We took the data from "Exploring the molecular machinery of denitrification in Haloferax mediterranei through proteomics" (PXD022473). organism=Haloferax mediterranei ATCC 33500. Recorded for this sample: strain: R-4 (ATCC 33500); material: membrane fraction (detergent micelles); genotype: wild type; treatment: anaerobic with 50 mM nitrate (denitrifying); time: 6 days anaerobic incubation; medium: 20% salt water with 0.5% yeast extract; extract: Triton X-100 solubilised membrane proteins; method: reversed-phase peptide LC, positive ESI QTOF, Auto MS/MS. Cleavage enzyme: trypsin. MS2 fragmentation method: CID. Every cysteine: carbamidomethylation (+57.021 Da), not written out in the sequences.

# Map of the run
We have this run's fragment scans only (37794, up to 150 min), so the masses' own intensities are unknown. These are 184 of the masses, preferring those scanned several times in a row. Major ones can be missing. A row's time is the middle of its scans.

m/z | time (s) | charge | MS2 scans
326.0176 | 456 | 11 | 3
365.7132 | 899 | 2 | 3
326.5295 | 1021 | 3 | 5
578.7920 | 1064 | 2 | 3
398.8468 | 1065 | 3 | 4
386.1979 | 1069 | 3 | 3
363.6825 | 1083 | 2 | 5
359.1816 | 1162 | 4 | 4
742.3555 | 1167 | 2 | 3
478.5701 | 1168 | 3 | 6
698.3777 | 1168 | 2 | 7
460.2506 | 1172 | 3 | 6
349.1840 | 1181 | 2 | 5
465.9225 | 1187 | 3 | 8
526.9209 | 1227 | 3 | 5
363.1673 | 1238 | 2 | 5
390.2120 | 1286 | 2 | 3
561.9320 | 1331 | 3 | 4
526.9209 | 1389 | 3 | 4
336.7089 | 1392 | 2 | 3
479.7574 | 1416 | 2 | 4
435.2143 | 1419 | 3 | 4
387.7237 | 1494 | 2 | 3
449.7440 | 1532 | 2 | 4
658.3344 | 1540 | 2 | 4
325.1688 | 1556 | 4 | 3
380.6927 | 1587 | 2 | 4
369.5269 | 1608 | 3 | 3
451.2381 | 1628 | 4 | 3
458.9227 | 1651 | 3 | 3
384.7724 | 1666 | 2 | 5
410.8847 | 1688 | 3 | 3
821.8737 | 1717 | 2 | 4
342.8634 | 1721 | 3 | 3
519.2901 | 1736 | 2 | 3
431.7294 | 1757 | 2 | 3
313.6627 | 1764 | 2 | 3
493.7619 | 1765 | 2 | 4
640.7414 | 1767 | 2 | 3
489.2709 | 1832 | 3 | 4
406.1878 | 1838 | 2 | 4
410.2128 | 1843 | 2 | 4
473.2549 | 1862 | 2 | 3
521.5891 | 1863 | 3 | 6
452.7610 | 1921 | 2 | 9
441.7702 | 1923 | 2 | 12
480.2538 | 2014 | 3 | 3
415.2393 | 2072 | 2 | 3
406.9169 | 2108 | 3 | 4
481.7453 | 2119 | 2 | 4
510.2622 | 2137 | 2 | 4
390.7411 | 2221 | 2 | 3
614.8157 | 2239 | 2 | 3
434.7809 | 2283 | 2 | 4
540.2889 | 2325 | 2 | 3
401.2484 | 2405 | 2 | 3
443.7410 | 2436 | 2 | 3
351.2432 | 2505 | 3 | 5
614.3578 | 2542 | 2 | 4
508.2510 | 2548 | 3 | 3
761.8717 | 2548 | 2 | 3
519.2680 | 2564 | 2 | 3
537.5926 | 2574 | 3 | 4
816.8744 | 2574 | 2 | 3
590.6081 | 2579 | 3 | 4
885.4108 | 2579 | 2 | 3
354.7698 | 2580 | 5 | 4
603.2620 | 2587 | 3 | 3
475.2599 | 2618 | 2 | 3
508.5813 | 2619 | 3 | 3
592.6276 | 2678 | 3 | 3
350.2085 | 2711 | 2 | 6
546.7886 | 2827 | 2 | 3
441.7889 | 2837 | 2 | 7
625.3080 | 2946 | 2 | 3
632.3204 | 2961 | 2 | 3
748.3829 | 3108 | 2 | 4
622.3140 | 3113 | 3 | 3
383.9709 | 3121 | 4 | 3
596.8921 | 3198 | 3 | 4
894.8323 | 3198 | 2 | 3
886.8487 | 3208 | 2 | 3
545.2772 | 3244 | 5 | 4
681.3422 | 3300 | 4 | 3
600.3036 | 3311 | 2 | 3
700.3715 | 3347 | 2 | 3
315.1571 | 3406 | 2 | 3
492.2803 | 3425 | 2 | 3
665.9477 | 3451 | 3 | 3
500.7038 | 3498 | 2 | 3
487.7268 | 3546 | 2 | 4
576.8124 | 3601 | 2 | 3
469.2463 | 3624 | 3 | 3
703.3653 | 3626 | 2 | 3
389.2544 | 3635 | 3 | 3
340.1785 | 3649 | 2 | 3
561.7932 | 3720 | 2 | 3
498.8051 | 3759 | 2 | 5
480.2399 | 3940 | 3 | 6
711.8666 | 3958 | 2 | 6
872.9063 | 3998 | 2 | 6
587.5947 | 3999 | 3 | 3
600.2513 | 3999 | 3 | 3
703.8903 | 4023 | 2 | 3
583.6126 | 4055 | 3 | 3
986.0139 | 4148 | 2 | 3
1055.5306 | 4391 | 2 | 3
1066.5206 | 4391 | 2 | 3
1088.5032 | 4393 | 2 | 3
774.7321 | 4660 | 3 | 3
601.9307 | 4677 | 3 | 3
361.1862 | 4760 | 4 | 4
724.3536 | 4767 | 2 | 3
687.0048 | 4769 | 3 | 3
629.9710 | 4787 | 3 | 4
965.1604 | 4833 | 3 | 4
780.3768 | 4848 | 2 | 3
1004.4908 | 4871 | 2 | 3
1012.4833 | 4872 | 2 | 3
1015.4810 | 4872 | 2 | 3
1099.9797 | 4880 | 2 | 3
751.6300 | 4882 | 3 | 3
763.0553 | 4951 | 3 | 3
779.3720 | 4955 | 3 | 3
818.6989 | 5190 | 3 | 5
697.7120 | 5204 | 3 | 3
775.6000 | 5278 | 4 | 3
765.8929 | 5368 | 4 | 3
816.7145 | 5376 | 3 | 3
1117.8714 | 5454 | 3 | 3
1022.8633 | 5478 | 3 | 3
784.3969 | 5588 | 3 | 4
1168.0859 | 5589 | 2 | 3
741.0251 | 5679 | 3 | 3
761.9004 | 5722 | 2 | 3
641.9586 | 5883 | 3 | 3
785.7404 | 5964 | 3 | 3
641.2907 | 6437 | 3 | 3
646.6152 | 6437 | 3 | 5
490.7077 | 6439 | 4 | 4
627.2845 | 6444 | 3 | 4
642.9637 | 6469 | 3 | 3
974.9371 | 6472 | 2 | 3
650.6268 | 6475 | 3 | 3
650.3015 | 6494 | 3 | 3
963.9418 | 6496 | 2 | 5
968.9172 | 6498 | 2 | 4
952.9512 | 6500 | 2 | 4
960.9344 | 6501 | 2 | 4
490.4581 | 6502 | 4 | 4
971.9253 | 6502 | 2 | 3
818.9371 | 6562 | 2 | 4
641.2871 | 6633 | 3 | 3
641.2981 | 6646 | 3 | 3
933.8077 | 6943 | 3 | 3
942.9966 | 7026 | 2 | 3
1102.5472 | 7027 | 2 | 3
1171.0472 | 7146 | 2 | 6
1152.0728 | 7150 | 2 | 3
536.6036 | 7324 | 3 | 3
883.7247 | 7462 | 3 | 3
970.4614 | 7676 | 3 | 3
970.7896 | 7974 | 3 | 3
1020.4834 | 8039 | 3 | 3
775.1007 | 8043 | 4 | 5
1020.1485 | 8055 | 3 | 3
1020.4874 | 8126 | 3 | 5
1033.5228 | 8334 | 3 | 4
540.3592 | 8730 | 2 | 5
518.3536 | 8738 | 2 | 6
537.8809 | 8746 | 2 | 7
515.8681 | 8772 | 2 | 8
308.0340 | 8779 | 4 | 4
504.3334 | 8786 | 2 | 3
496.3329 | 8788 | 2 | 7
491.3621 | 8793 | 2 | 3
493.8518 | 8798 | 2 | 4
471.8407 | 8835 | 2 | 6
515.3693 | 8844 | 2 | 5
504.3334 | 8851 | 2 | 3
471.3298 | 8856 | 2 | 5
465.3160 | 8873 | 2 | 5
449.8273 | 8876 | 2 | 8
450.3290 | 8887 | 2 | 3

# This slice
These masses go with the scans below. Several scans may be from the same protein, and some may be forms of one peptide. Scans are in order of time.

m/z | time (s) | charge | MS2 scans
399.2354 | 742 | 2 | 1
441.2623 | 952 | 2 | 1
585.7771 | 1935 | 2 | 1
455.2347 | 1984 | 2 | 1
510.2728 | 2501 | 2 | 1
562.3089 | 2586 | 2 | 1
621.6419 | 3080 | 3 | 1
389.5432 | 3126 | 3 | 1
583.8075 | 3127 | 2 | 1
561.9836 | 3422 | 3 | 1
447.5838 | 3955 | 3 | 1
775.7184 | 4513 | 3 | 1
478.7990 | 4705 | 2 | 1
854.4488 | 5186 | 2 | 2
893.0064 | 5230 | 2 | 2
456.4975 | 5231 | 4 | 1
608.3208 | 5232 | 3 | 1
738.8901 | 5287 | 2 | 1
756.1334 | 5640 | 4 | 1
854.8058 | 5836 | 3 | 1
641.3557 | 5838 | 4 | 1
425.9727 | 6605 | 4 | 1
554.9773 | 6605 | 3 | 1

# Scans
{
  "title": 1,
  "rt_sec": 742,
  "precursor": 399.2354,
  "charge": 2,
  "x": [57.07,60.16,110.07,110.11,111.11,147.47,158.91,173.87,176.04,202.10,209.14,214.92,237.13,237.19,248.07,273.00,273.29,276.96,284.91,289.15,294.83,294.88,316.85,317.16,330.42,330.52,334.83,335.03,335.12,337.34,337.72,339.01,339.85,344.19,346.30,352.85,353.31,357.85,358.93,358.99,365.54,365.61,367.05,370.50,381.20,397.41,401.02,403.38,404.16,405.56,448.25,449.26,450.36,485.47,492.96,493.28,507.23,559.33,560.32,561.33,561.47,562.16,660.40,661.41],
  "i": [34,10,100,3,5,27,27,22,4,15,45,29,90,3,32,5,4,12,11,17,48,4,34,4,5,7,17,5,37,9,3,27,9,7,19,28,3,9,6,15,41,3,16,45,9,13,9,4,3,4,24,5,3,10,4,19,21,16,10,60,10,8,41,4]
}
Ion assignments: 448.25 (y_4); 561.33 (y_5 +I); 660.40 (y_6 +V); 237.13 (b_2 +HV); 209.14 (a_2); 110.07 (immonium H)
Possible sequences:
1. HVISSVR	fairly high

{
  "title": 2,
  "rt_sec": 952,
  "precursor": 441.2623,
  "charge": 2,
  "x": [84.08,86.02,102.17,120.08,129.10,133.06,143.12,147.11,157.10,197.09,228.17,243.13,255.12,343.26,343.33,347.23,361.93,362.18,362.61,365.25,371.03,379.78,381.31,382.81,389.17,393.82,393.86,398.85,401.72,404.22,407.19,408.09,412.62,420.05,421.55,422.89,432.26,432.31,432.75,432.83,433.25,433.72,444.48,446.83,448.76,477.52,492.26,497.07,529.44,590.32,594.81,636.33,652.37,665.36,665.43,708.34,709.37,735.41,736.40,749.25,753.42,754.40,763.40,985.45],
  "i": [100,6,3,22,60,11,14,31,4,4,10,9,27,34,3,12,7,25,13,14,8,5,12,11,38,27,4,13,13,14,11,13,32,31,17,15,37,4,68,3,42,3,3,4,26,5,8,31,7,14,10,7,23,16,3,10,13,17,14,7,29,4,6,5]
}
Ion assignments: 147.11 (y_1 +K); 347.23 (y_3 +TV); 652.37 (y_6 +GTF); 753.42 (y_7 +T); 636.33 (b_6); 735.41 (b_7 +V); 228.17 (y_2-H2O); 736.40 (y_7-NH3); 432.26 (precursor-H2O(2+)); 432.75 (precursor-NH3(2+)); 407.19 (int(TGTF)); 84.08 (immonium K-NH3); 120.08 (immonium F)
Possible sequences:
1. KTGTFTVK	high

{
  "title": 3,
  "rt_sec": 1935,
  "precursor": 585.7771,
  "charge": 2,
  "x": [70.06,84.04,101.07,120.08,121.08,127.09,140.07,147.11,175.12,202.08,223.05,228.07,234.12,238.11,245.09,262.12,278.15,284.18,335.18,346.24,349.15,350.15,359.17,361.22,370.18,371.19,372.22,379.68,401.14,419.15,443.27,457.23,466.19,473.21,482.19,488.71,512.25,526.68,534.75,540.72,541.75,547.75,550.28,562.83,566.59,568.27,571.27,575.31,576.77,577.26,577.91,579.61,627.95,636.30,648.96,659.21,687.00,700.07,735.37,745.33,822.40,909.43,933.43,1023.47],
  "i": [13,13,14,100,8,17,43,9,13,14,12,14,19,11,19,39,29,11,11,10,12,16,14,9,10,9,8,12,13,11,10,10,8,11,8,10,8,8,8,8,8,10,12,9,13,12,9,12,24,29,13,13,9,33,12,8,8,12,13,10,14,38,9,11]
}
Ion assignments: 147.11 (y_1 +K); 278.15 (y_2 +M); 735.37 (y_6); 822.40 (y_7 +S); 909.43 (y_8 +S); 1023.47 (y_9 +N); 512.25 (y_9(2+)); 262.12 (b_2 +FN); 349.15 (b_3 +S); 636.30 (b_6 +SVT); 245.09 (b_2-NH3); 419.15 (b_4-NH3); 234.12 (a_2); 576.77 (precursor-H2O(2+)); 577.26 (precursor-NH3(2+)); 84.04 (immonium E-H2O); 101.07 (immonium Q); 120.08 (immonium F)
Possible sequences:
1. FNSSVTEQMK	high

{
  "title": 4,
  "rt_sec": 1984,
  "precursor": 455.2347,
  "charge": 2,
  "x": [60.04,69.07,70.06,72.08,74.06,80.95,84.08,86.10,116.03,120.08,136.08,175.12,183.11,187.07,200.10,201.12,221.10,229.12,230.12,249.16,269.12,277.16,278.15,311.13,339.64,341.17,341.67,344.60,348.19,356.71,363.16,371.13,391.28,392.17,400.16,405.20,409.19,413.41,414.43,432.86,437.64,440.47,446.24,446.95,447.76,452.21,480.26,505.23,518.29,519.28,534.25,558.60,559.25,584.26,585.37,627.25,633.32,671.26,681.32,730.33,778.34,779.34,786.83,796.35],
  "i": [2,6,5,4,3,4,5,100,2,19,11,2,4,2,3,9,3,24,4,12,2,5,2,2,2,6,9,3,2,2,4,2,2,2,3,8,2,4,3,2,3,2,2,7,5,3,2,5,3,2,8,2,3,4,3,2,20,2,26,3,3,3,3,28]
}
Ion assignments: 175.12 (y_1 +R); 518.29 (y_4 +ELT); 633.32 (y_5 +D); 277.16 (b_2 +IY); 249.16 (a_2); 74.06 (immonium T); 86.10 (immonium L/I); 136.08 (immonium Y)
Possible sequences:
1. IYDELTR	medium

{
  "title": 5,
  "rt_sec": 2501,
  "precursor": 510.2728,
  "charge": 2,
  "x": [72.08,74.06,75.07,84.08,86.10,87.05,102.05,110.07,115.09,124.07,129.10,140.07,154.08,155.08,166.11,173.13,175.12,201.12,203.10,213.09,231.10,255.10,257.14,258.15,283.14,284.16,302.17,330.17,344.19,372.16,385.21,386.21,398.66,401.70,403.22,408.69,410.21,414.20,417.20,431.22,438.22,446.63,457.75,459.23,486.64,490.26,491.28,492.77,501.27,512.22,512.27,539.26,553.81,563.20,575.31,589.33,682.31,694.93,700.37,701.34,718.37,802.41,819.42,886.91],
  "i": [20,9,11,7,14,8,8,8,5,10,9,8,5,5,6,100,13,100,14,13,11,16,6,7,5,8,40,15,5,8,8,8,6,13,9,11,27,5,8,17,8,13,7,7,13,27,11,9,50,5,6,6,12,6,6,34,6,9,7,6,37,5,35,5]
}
Ion assignments: 175.12 (y_1 +R); 403.22 (y_3 +LD); 490.26 (y_4 +S); 589.33 (y_5 +V); 718.37 (y_6 +E); 819.42 (y_7 +T); 410.21 (y_7(2+)); 201.12 (b_2 +SL); 302.17 (b_3 +T); 431.22 (b_4 +E); 386.21 (y_3-NH3); 700.37 (y_6-H2O); 701.34 (y_6-NH3); 401.70 (y_7-NH3(2+)); 457.75 (y_8-H2O(2+)); 284.16 (b_3-H2O); 512.27 (b_5-H2O); 173.13 (a_2); 501.27 (precursor-H2O(2+)); 330.17 (int(TEV)); 417.20 (int(TEVS)); 72.08 (immonium V); 86.10 (immonium L/I)
Possible sequences:
1. SLTEVSLDR	high

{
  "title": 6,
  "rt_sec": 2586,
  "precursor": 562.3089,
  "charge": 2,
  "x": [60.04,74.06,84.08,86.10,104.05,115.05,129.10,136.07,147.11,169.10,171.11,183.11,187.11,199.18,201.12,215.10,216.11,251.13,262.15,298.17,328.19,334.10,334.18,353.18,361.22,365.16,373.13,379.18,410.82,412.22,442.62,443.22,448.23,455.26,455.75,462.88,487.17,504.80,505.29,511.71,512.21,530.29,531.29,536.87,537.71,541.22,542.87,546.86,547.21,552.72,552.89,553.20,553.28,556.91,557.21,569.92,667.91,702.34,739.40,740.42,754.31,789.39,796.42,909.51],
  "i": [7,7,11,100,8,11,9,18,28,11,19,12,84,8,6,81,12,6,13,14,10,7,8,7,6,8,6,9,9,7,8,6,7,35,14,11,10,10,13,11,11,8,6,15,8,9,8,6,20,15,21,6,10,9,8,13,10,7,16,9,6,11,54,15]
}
Ion assignments: 147.11 (y_1 +K); 739.40 (y_6); 796.42 (y_7 +G); 909.51 (y_8 +L); 455.26 (y_8(2+)); 504.80 (y_9(2+) +V); 215.10 (b_2 +DV); 328.19 (b_3 +L); 129.10 (y_1-H2O); 187.11 (a_2); 171.11 (int(LG)); 334.18 (int(LGY)); 84.08 (immonium K-NH3); 86.10 (immonium L/I); 136.07 (immonium Y)
Possible sequences:
1. DVLGYVDSKK	high

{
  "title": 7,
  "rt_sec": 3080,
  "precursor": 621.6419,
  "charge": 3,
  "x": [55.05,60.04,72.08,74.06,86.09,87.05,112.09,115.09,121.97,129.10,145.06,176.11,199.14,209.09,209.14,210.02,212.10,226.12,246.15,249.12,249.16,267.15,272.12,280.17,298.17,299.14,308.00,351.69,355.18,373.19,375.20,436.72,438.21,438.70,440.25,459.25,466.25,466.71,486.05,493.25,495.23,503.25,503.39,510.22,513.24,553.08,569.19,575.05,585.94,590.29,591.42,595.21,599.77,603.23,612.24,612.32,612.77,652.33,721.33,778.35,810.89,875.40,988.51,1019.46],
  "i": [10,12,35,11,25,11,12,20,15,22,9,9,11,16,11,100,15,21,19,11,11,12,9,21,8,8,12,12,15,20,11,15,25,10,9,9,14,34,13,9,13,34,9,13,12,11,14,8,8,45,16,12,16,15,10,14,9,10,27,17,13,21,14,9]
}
Ion assignments: 246.15 (y_2 +AR); 375.20 (y_3 +E); 503.25 (y_5 +GA); 590.29 (y_6 +S); 721.33 (y_7 +M); 778.35 (y_8 +G); 875.40 (y_9 +P); 438.21 (y_9(2+)); 466.71 (y_10(2+) +G); 1019.46 (y_11 +S); 440.25 (b_4); 466.25 (b_9(2+)); 988.51 (b_10 +G); 226.12 (b_2-H2O); 212.10 (int(GPG)); 299.14 (int(SGPG)); 72.08 (immonium V); 74.06 (immonium T); 112.09 (immonium R-NH3)
Possible sequences:
1. DKPVTFGVSGPGMSGAEAR	high

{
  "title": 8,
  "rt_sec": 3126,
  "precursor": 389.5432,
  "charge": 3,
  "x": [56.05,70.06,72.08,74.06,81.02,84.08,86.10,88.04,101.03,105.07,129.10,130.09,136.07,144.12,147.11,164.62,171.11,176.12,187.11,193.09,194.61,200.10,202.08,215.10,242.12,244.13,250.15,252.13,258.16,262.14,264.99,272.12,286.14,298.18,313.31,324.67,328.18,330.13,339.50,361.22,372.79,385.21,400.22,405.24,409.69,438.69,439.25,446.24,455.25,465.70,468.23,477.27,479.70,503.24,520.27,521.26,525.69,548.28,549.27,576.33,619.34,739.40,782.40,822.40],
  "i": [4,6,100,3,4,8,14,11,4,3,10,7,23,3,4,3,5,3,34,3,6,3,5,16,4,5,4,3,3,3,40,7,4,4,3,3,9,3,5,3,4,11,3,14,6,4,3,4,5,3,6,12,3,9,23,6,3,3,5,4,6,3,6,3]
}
Against scan 6, this peptide measures about 43.00 Da heavier. Shared peaks include that scan's b_2, b_3 and y_1. Shifted by that mass: scan 6's y_6 to 782.40.
Ion assignments: 147.11 (y_1 +K); 74.06 (y_1(2+)); 405.24 (y_3 +SK(carb)); 520.27 (y_4 +D); 619.34 (y_5 +V); 782.40 (y_6 +Y); 215.10 (b_2 +DV); 328.18 (b_3 +L); 385.21 (b_4 +G); 548.28 (b_5 +Y); 129.10 (y_1-H2O); 130.09 (y_1-NH3); 194.61 (y_3-NH3(2+)); 503.24 (y_4-NH3); 252.13 (y_4-NH3(2+)); 822.40 (y_7-NH3); 88.04 (a_1); 187.11 (a_2); 72.08 (immonium V); 84.08 (immonium K-NH3); 86.10 (immonium L/I); 136.07 (immonium Y)
Possible sequences:
1. DVLGYVDSK(carb)K	fairly high

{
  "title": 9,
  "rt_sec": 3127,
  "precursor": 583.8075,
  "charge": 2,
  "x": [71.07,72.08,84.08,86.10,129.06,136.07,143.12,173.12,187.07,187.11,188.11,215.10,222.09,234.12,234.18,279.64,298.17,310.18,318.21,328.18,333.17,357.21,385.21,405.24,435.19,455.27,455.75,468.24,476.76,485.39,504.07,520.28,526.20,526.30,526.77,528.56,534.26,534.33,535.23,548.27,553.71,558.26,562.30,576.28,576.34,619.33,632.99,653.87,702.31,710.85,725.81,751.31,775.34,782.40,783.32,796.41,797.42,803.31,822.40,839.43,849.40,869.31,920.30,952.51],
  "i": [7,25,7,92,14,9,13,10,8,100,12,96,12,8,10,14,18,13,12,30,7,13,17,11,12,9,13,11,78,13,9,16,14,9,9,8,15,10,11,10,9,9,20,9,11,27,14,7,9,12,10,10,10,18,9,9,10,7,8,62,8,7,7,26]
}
The same neutral mass as scan 8, in a different charge state and at about the same time. A modification may sit on another residue here, which would move the fragments between the two sites. Recurring here: that scan's b_2, b_3, b_4, b_5, y_3, y_4, y_5 and y_6.
Ion assignments: 318.21 (y_2 +KK(carb)); 405.24 (y_3 +S); 520.28 (y_4 +D); 619.33 (y_5 +V); 310.18 (y_5(2+)); 782.40 (y_6 +Y); 839.43 (y_7 +G); 952.51 (y_8 +L); 476.76 (y_8(2+)); 215.10 (b_2 +DV); 328.18 (b_3 +L); 385.21 (b_4 +G); 548.27 (b_5 +Y); 849.40 (b_8 +VDS); 822.40 (y_7-NH3); 468.24 (y_8-NH3(2+)); 187.11 (a_2); 357.21 (a_4); 435.19 (int(GYVD)); 72.08 (immonium V); 86.10 (immonium L/I); 136.07 (immonium Y)
Possible sequences:
1. DVLGYVDSKK(carb)	medium
2. DVLGYVDSK(carb)K	very low

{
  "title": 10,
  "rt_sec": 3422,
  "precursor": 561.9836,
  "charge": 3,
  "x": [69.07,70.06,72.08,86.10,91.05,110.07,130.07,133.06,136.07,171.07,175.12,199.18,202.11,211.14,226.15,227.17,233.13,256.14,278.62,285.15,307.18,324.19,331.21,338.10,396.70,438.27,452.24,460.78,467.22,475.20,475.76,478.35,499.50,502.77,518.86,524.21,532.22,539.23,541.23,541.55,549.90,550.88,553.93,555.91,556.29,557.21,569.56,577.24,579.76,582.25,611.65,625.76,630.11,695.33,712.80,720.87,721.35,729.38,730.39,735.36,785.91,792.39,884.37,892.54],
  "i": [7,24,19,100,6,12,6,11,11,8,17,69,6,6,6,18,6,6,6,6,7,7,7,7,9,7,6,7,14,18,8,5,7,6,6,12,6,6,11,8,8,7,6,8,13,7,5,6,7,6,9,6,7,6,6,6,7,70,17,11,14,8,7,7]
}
Ion assignments: 175.12 (y_1 +R); 467.22 (y_3 +YE); 582.25 (y_4 +D); 695.33 (y_5 +L); 792.39 (y_6 +P); 396.70 (y_6(2+)); 729.38 (y_12(2+)); 785.91 (y_13(2+) +I); 227.17 (b_2 +LI); 892.54 (b_8); 720.87 (y_12-NH3(2+)); 324.19 (b_3-NH3); 452.24 (b_4-NH3); 438.27 (b_8-NH3(2+)); 199.18 (a_2); 556.29 (precursor-NH3(3+)); 211.14 (int(LP)); 70.06 (immonium P); 86.10 (immonium L/I); 136.07 (immonium Y)
Possible sequences:
1. LINQRPGLPLDYER	fairly high

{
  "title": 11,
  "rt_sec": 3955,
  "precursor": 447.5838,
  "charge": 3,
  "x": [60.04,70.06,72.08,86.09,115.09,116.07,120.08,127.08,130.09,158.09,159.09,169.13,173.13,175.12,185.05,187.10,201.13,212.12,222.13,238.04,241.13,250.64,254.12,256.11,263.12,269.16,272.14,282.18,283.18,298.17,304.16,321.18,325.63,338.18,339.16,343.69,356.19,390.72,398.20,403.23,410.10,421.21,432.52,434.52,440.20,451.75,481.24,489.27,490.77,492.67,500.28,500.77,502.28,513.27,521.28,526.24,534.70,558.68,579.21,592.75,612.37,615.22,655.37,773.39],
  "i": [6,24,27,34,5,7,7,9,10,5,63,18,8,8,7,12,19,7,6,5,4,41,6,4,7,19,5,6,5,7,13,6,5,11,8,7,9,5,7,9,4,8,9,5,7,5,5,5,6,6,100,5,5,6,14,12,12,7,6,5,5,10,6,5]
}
Ion assignments: 175.12 (y_1 +R); 304.16 (y_2 +E); 403.23 (y_3 +V); 500.28 (y_4 +P); 250.64 (y_4(2+)); 343.69 (y_5(2+) +W); 773.39 (y_6 +S); 521.28 (y_8(2+) +PK(carb)); 201.13 (b_2 +LS); 655.37 (b_6); 282.18 (b_3-H2O); 173.13 (a_2); 269.16 (int(PK(carb))); 338.18 (int(PK(carb)S-H2O)); 356.19 (int(PK(carb)S)); 60.04 (immonium S); 70.06 (immonium P); 72.08 (immonium V); 86.09 (immonium L/I); 159.09 (immonium W)
Possible sequences:
1. LSVPK(carb)SWPVER	fairly high

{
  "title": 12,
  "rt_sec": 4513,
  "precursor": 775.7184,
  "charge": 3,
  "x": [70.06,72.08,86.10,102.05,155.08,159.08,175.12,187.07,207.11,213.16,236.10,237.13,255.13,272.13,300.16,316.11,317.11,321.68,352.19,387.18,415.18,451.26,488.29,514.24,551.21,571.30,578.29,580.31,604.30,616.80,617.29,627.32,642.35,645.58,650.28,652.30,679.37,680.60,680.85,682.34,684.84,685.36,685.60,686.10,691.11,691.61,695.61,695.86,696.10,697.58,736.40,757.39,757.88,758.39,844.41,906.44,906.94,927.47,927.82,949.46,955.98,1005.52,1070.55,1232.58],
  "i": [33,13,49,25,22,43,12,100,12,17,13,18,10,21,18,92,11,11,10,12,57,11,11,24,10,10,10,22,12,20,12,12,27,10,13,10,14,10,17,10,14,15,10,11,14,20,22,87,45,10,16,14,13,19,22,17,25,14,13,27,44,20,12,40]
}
Ion assignments: 175.12 (y_1 +R); 642.35 (y_6); 321.68 (y_6(2+)); 844.41 (y_8 +DS); 1232.58 (y_12); 616.80 (y_12(2+)); 906.44 (y_17(2+)); 955.98 (y_18(2+) +V); 1005.52 (y_19(2+) +V); 187.07 (b_2 +DA); 316.11 (b_3 +E); 415.18 (b_4 +V); 514.24 (b_5 +V); 159.08 (a_2); 387.18 (a_4); 155.08 (int(PG)); 237.13 (int(HV)); 70.06 (immonium P); 72.08 (immonium V); 86.10 (immonium L/I); 102.05 (immonium E); 906.94 (y_17(2+) isotope)
Possible sequences:
1. DAEVVETIHVPGAYDSPLAADR	fairly high

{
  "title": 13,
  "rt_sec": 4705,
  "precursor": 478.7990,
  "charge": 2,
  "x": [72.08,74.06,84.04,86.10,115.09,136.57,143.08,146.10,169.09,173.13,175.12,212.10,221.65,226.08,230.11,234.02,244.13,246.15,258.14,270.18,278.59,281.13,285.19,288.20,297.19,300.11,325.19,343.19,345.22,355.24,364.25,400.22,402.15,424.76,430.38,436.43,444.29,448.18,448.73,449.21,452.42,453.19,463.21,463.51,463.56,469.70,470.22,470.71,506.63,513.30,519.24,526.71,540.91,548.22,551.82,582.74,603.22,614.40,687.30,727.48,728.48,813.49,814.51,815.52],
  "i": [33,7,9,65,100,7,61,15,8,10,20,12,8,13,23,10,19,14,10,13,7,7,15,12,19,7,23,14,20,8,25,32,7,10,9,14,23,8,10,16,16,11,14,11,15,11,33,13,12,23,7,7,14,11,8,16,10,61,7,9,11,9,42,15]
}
Ion assignments: 175.12 (y_1 +R); 246.15 (y_2 +A); 345.22 (y_3 +V); 444.29 (y_4 +V); 614.40 (y_6 +GL); 727.48 (y_7 +L); 364.25 (y_7(2+)); 814.51 (y_8 +S); 143.08 (b_1 +(carb)-V); 230.11 (b_2 +S); 343.19 (b_3 +L); 400.22 (b_4 +G); 513.30 (b_5 +L); 212.10 (b_2-H2O); 325.19 (b_3-H2O); 115.09 (a_1); 270.18 (int(GLV)); 72.08 (immonium V); 86.10 (immonium L/I)
Possible sequences:
1. (carb)-VSLGLVVAR	fairly high

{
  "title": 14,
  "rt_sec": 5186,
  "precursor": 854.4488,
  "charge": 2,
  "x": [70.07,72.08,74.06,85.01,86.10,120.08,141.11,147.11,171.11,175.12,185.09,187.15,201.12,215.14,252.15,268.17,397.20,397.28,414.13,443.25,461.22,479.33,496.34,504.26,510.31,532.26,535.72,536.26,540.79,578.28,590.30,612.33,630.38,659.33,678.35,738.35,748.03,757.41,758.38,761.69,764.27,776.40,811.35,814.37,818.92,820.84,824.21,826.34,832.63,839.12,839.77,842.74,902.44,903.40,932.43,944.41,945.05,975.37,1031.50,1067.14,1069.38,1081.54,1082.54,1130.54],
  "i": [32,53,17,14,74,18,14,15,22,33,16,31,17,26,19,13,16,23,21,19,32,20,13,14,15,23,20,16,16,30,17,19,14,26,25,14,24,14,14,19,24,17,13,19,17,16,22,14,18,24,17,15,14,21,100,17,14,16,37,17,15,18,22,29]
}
Ion assignments: no assignments
Possible sequences: no confident match

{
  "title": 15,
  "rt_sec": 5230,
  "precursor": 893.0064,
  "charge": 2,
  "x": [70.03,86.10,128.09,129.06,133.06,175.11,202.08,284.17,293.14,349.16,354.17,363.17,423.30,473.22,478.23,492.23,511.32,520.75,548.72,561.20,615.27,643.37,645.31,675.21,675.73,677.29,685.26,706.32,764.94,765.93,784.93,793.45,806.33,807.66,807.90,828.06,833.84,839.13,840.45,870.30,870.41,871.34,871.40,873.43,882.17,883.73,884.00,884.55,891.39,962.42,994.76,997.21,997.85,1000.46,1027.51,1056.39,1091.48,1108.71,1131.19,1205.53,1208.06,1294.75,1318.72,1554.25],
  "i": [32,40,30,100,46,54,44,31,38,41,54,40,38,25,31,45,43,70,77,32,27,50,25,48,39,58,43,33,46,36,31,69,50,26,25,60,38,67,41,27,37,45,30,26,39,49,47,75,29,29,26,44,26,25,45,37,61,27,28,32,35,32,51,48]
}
Ion assignments: 175.11 (y_1 +R); 1108.71 (y_10); 1294.75 (y_12 +GE); 764.94 (y_14(2+) +PH); 793.45 (y_15(2+) +G); 129.06 (b_2 +AG); 354.17 (b_5 +AGP); 677.29 (b_8 +HGE); 806.33 (b_9 +E); 962.42 (b_11 +GV); 784.93 (y_15-NH3(2+)); 473.22 (b_6-H2O); 349.16 (int(GPHG)); 363.17 (int(AGPH)); 86.10 (immonium L/I)
Possible sequences:
1. AGAGPHGEEGVPLLIVLR	fairly high

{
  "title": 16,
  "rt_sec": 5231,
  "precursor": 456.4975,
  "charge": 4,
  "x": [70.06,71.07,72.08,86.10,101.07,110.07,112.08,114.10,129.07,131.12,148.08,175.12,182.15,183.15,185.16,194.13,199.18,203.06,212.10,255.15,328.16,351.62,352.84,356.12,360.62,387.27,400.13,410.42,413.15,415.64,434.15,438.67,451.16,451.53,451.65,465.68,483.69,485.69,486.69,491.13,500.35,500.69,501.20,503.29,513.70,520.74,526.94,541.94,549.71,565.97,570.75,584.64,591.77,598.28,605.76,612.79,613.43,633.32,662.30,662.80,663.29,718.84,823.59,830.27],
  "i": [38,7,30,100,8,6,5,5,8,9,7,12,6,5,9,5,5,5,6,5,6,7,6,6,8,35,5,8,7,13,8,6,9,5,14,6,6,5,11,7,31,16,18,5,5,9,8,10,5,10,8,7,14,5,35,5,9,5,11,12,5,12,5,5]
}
Ion assignments: 175.12 (y_1 +R); 387.27 (y_3 +VL); 500.35 (y_4 +I); 613.43 (y_5 +L); 584.64 (y_17(3+)); 129.07 (b_2 +AG); 451.16 (b_10(2+)); 500.69 (b_11(2+) +V); 605.76 (b_13(2+) +PL); 662.30 (b_14(2+) +L); 718.84 (b_15(2+) +I); 70.06 (immonium P); 72.08 (immonium V); 86.10 (immonium L/I); 110.07 (immonium H); 71.07 (immonium P isotope); 501.20 (b_11(2+) isotope); 662.80 (b_14(2+) isotope)
Possible sequences:
1. AGAGPHGEEGVPLLIVLR plus a calcium ion in place of two protons (+37.947 Da), site not determined	low

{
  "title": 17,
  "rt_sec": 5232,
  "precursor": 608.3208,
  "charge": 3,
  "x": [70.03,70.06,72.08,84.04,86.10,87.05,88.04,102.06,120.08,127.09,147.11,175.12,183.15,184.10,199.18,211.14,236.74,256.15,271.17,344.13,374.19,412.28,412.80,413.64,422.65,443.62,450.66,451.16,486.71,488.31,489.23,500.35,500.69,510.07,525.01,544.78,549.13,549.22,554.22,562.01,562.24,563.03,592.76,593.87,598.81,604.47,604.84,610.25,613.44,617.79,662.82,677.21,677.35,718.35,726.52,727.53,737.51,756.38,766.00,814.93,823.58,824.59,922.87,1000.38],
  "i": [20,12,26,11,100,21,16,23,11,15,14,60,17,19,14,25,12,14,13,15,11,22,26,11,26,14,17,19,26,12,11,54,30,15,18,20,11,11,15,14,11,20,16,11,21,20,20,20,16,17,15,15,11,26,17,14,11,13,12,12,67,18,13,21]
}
Ion assignments: 175.12 (y_1 +R); 500.35 (y_4 +IVL); 613.44 (y_5 +L); 726.52 (y_6 +L); 823.58 (y_7 +P); 422.65 (b_9(2+)); 451.16 (b_10(2+) +G); 1000.38 (b_11 +V); 500.69 (b_11(2+)); 549.22 (b_12(2+) +P); 271.17 (y_2-NH3); 413.64 (b_9-H2O(2+)); 70.06 (immonium P); 72.08 (immonium V); 86.10 (immonium L/I); 102.06 (immonium E)
Possible sequences:
1. AGAGPHGEEGVPLLIVLR and a calcium ion in place of two protons (+37.947 Da), position not fixed by the fragments	low

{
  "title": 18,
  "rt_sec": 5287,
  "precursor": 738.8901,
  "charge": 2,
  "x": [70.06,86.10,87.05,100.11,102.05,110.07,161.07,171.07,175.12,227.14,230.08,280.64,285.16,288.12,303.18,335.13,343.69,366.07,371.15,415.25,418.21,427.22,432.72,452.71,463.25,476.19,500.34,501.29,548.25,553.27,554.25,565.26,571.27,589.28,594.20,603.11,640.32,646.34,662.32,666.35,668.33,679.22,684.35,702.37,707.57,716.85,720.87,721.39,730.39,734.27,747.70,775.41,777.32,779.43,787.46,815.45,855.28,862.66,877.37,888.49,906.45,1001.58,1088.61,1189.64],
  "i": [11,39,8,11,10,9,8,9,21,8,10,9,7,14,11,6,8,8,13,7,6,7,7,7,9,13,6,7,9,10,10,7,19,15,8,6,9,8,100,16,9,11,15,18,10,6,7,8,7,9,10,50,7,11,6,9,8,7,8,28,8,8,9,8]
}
Ion assignments: 175.12 (y_1 +R); 303.18 (y_3 +AG); 418.21 (y_4 +D); 662.32 (y_6 +PF); 775.41 (y_7 +L); 888.49 (y_8 +L); 1001.58 (y_9 +L); 501.29 (y_9(2+)); 1088.61 (y_10 +S); 1189.64 (y_11 +T); 288.12 (b_3 +DAT); 476.19 (b_5 +TS); 589.28 (b_6 +L); 702.37 (b_7 +L); 815.45 (b_8 +L); 548.25 (y_5-NH3); 371.15 (b_4-H2O); 571.27 (b_6-H2O); 684.35 (b_7-H2O); 787.46 (a_8); 415.25 (int(TSLL)); 70.06 (immonium P); 86.10 (immonium L/I)
Possible sequences:
1. DATTSLLLPFDAGR	high

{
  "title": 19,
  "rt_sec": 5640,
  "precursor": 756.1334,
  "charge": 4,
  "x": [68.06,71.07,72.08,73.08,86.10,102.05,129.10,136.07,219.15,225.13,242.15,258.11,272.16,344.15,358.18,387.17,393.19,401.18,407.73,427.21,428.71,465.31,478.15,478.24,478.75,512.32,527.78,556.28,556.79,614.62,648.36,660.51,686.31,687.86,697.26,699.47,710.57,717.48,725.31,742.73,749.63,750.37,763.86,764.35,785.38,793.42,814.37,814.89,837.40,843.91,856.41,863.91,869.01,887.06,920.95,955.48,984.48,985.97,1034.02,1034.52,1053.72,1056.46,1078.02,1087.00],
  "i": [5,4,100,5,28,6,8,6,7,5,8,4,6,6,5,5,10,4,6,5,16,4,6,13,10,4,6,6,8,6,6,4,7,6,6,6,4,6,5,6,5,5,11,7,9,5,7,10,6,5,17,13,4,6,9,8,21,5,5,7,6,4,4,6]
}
Ion assignments: 763.86 (y_15(2+)); 814.37 (y_16(2+) +T); 863.91 (y_17(2+) +V); 984.48 (y_20(2+) +GAI); 1034.02 (y_21(2+) +V); 686.31 (b_6); 785.38 (b_7 +V); 393.19 (b_7(2+)); 856.41 (b_8 +A); 428.71 (b_8(2+)); 955.48 (b_9 +V); 478.24 (b_9(2+)); 527.78 (b_10(2+) +V); 556.28 (b_11(2+) +G); 272.16 (y_3-NH3); 242.15 (int(AVA)); 258.11 (int(ADA)); 72.08 (immonium V); 86.10 (immonium L/I); 556.79 (b_11(2+) isotope); 1034.52 (y_21(2+) isotope)
Possible sequences:
1. RDDIDAVAVVGAIVTGDTNHDEVIADAAAK	fairly high

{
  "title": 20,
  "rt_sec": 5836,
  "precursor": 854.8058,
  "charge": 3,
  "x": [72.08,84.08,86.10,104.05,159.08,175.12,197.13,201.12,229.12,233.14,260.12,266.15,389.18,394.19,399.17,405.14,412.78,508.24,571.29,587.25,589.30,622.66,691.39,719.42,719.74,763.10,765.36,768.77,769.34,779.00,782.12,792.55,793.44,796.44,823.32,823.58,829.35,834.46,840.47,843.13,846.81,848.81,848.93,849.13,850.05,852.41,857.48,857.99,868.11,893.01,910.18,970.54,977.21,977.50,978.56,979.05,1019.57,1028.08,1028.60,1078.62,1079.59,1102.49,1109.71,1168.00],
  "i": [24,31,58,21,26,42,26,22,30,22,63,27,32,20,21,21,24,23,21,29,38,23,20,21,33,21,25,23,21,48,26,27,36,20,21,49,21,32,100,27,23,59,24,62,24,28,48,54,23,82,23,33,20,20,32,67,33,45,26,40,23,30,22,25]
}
Ion assignments: 175.12 (y_1 +R); 823.58 (y_7); 793.44 (y_15(2+)); 857.48 (y_17(2+) +GA); 893.01 (y_18(2+) +A); 978.56 (y_19(2+) +K(carb)); 1028.08 (y_20(2+) +V); 1078.62 (y_21(2+) +T); 260.12 (b_3 +TGT); 508.24 (b_5 +FT); 977.50 (b_10); 1019.57 (y_20-NH3(2+)); 389.18 (b_4-H2O); 589.30 (b_6-H2O); 1079.59 (b_22-H2O(2+)); 848.81 (precursor-H2O(3+)); 849.13 (precursor-NH3(3+)); 72.08 (immonium V); 86.10 (immonium L/I); 979.05 (y_19(2+) isotope)
Possible sequences:
1. TGTFTVK(carb)AGAGPHGEEGVPLLIVLR	low

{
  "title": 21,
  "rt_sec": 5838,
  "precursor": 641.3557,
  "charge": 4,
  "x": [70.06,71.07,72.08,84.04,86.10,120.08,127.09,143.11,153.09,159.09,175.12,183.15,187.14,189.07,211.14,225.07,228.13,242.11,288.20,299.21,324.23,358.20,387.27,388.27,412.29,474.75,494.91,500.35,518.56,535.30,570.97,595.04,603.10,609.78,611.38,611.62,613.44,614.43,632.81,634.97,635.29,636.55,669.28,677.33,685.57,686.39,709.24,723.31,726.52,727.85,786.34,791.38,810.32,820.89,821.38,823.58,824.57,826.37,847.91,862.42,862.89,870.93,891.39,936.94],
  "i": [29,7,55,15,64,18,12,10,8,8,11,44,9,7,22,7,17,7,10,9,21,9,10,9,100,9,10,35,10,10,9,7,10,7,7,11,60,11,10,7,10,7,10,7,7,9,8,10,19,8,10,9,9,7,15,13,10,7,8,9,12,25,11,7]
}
Ion assignments: 175.12 (y_1 +R); 288.20 (y_2 +L); 387.27 (y_3 +V); 500.35 (y_4 +I); 613.44 (y_5 +L); 726.52 (y_6 +L); 823.58 (y_7 +P); 412.29 (y_7(2+)); 727.85 (b_15(2+)); 820.89 (b_17(2+) +EG); 242.11 (b_3-H2O); 183.15 (int(PL-CO)); 211.14 (int(PL)); 324.23 (int(PLL)); 70.06 (immonium P); 72.08 (immonium V); 86.10 (immonium L/I); 120.08 (immonium F)
Possible sequences:
1. TGTFTVK(carb)AGAGPHGEEGVPLLIVLR	very low
2. (carb)-TGTFTVKAGAGPHGEEGVPLLIVLR	very low

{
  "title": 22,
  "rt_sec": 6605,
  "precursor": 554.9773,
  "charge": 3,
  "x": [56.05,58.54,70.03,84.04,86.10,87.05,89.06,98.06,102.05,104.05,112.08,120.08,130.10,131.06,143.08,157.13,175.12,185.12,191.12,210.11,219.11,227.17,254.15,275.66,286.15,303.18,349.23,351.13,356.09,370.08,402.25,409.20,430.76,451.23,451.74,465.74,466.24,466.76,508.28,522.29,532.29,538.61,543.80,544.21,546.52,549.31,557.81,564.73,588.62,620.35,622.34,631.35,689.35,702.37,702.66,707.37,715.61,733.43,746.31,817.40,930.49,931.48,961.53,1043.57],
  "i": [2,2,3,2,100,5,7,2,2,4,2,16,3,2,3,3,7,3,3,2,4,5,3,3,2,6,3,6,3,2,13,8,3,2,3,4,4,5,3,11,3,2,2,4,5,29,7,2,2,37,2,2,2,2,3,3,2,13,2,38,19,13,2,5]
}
Ion assignments: 175.12 (y_1 +R); 303.18 (y_2 +Q); 402.25 (y_3 +V); 549.31 (y_4 +F); 620.35 (y_5 +A); 733.43 (y_6 +L); 702.37 (b_6); 817.40 (b_7 +D); 409.20 (b_7(2+)); 930.49 (b_8 +I); 465.74 (b_8(2+)); 1043.57 (b_9 +L); 522.29 (b_9(2+)); 557.81 (b_10(2+) +A); 631.35 (b_11(2+) +F); 286.15 (y_2-NH3); 532.29 (y_4-NH3); 349.23 (b_3-H2O); 622.34 (b_11-H2O(2+)); 86.10 (immonium L/I); 104.05 (immonium M); 120.08 (immonium F); 466.24 (b_8(2+) isotope)
Possible sequences:
1. RPIGMFDILAFVQR	high

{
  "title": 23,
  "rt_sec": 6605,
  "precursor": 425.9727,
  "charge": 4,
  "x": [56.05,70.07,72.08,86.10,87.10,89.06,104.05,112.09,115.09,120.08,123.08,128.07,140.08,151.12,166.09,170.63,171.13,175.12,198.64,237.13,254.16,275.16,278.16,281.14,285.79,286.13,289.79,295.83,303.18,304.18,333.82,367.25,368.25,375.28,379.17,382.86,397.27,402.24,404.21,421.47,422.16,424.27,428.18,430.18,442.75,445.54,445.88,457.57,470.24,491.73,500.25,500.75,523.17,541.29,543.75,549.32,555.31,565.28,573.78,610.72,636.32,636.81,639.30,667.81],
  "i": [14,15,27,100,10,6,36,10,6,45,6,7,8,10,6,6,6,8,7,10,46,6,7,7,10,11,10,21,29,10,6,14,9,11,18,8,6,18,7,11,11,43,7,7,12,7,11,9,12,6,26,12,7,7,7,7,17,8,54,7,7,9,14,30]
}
Against scan 22, the neutral mass is about 37.95 Da heavier. Shared peaks include that scan's y_1, y_2, y_3 and y_4. Shifted by that mass, divided by the ion's charge: that scan's b_7(2+) to 428.18.
Ion assignments: 175.12 (y_1 +R); 303.18 (y_2 +Q); 402.24 (y_3 +V); 549.32 (y_4 +F); 275.16 (y_4(2+)); 500.25 (y_8(2+)); 573.78 (y_9(2+) +F); 639.30 (y_10(2+) +M); 667.81 (y_11(2+) +G); 254.16 (b_2 +RP); 367.25 (b_3 +I); 424.27 (b_4 +G); 555.31 (b_5 +M); 278.16 (b_5(2+)); 428.18 (b_7(2+) +FD(ca)); 491.73 (y_8-NH3(2+)); 565.28 (y_9-NH3(2+)); 237.13 (b_2-NH3); 421.47 (precursor-H2O(4+)); 70.07 (immonium P); 72.08 (immonium V); 86.10 (immonium L/I); 104.05 (immonium M); 112.09 (immonium R-NH3); 120.08 (immonium F); 87.10 (immonium L/I isotope)
Possible sequences:
1. RPIGMFDILAFVQR plus a calcium ion in place of two protons (+37.947 Da), site not determined	fairly high

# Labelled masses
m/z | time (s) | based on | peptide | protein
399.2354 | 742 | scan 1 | HVISSVR | Uncharacterized protein (I3R3A1)
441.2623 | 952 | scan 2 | KTGTFTVK | rps4E
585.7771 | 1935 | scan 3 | FNSSVTEQMK | ribH
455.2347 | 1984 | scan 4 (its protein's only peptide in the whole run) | IYDELTR (uncertain) | Dolichol kinase (I3R0N7), if the peptide is right (rests on one peptide)
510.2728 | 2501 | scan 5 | SLTEVSLDR | ribH
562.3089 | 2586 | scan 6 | DVLGYVDSKK | rps4E
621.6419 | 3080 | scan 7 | DKPVTFGVSGPGMSGAEAR | ribH
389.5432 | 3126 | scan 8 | DVLGYVDSK(carb)K | rps4E
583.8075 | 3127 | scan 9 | DVLGYVDSKK(carb) (site uncertain) | rps4E
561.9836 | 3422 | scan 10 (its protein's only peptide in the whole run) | LINQRPGLPLDYER | pol4 (rests on one peptide)
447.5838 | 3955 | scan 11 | LSVPK(carb)SWPVER | rps4E
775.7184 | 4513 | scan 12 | DAEVVETIHVPGAYDSPLAADR | ribH
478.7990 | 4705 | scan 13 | (carb)-VSLGLVVAR | ribH
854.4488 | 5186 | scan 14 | unknown | -
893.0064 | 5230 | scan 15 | AGAGPHGEEGVPLLIVLR | rps4E
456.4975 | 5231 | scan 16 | AGAGPHGEEGVPLLIVLR plus a calcium ion in place of two protons (+37.947 Da), site not determined (only a guess) | rps4E, if the peptide is right
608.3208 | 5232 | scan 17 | AGAGPHGEEGVPLLIVLR and a calcium ion in place of two protons (+37.947 Da), position not fixed by the fragments (only a guess) | rps4E, if the peptide is right
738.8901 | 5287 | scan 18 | DATTSLLLPFDAGR | Uncharacterized protein (I3R3A1)
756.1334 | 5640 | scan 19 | RDDIDAVAVVGAIVTGDTNHDEVIADAAAK | ribH
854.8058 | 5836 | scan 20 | TGTFTVK(carb)AGAGPHGEEGVPLLIVLR (only a guess) | rps4E, if the peptide is right
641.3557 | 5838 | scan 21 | TGTFTVK(carb)AGAGPHGEEGVPLLIVLR (only a guess) | rps4E, if the peptide is right
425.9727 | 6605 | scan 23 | RPIGMFDILAFVQR with a calcium ion in place of two protons (+37.947 Da); the site is not settled | rps4E
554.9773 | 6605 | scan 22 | RPIGMFDILAFVQR | rps4E

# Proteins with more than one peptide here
- Scans 1 and 18: 2 peptides of Uncharacterized protein (HFX_0993, I3R3A1). These scans cover residues 14-27 and 205-211 of its 346 residues.
- Scans 2, 6, 8, 9, 11, 15, 22 and 23: 5 peptides of Small ribosomal subunit protein eS4 (rps4E, I3R7P7). These scans cover residues 8-54 and 77-90 of its 233 residues. Scans 16, 17, 20 and 21 may belong here too.
- Scans 3, 5, 7, 12, 13 and 19: 6 peptides of 6,7-dimethyl-8-ribityllumazine synthase (ribH, I3R380). These scans cover residues 2-20, 31-52 and 56-113 of its 134 residues.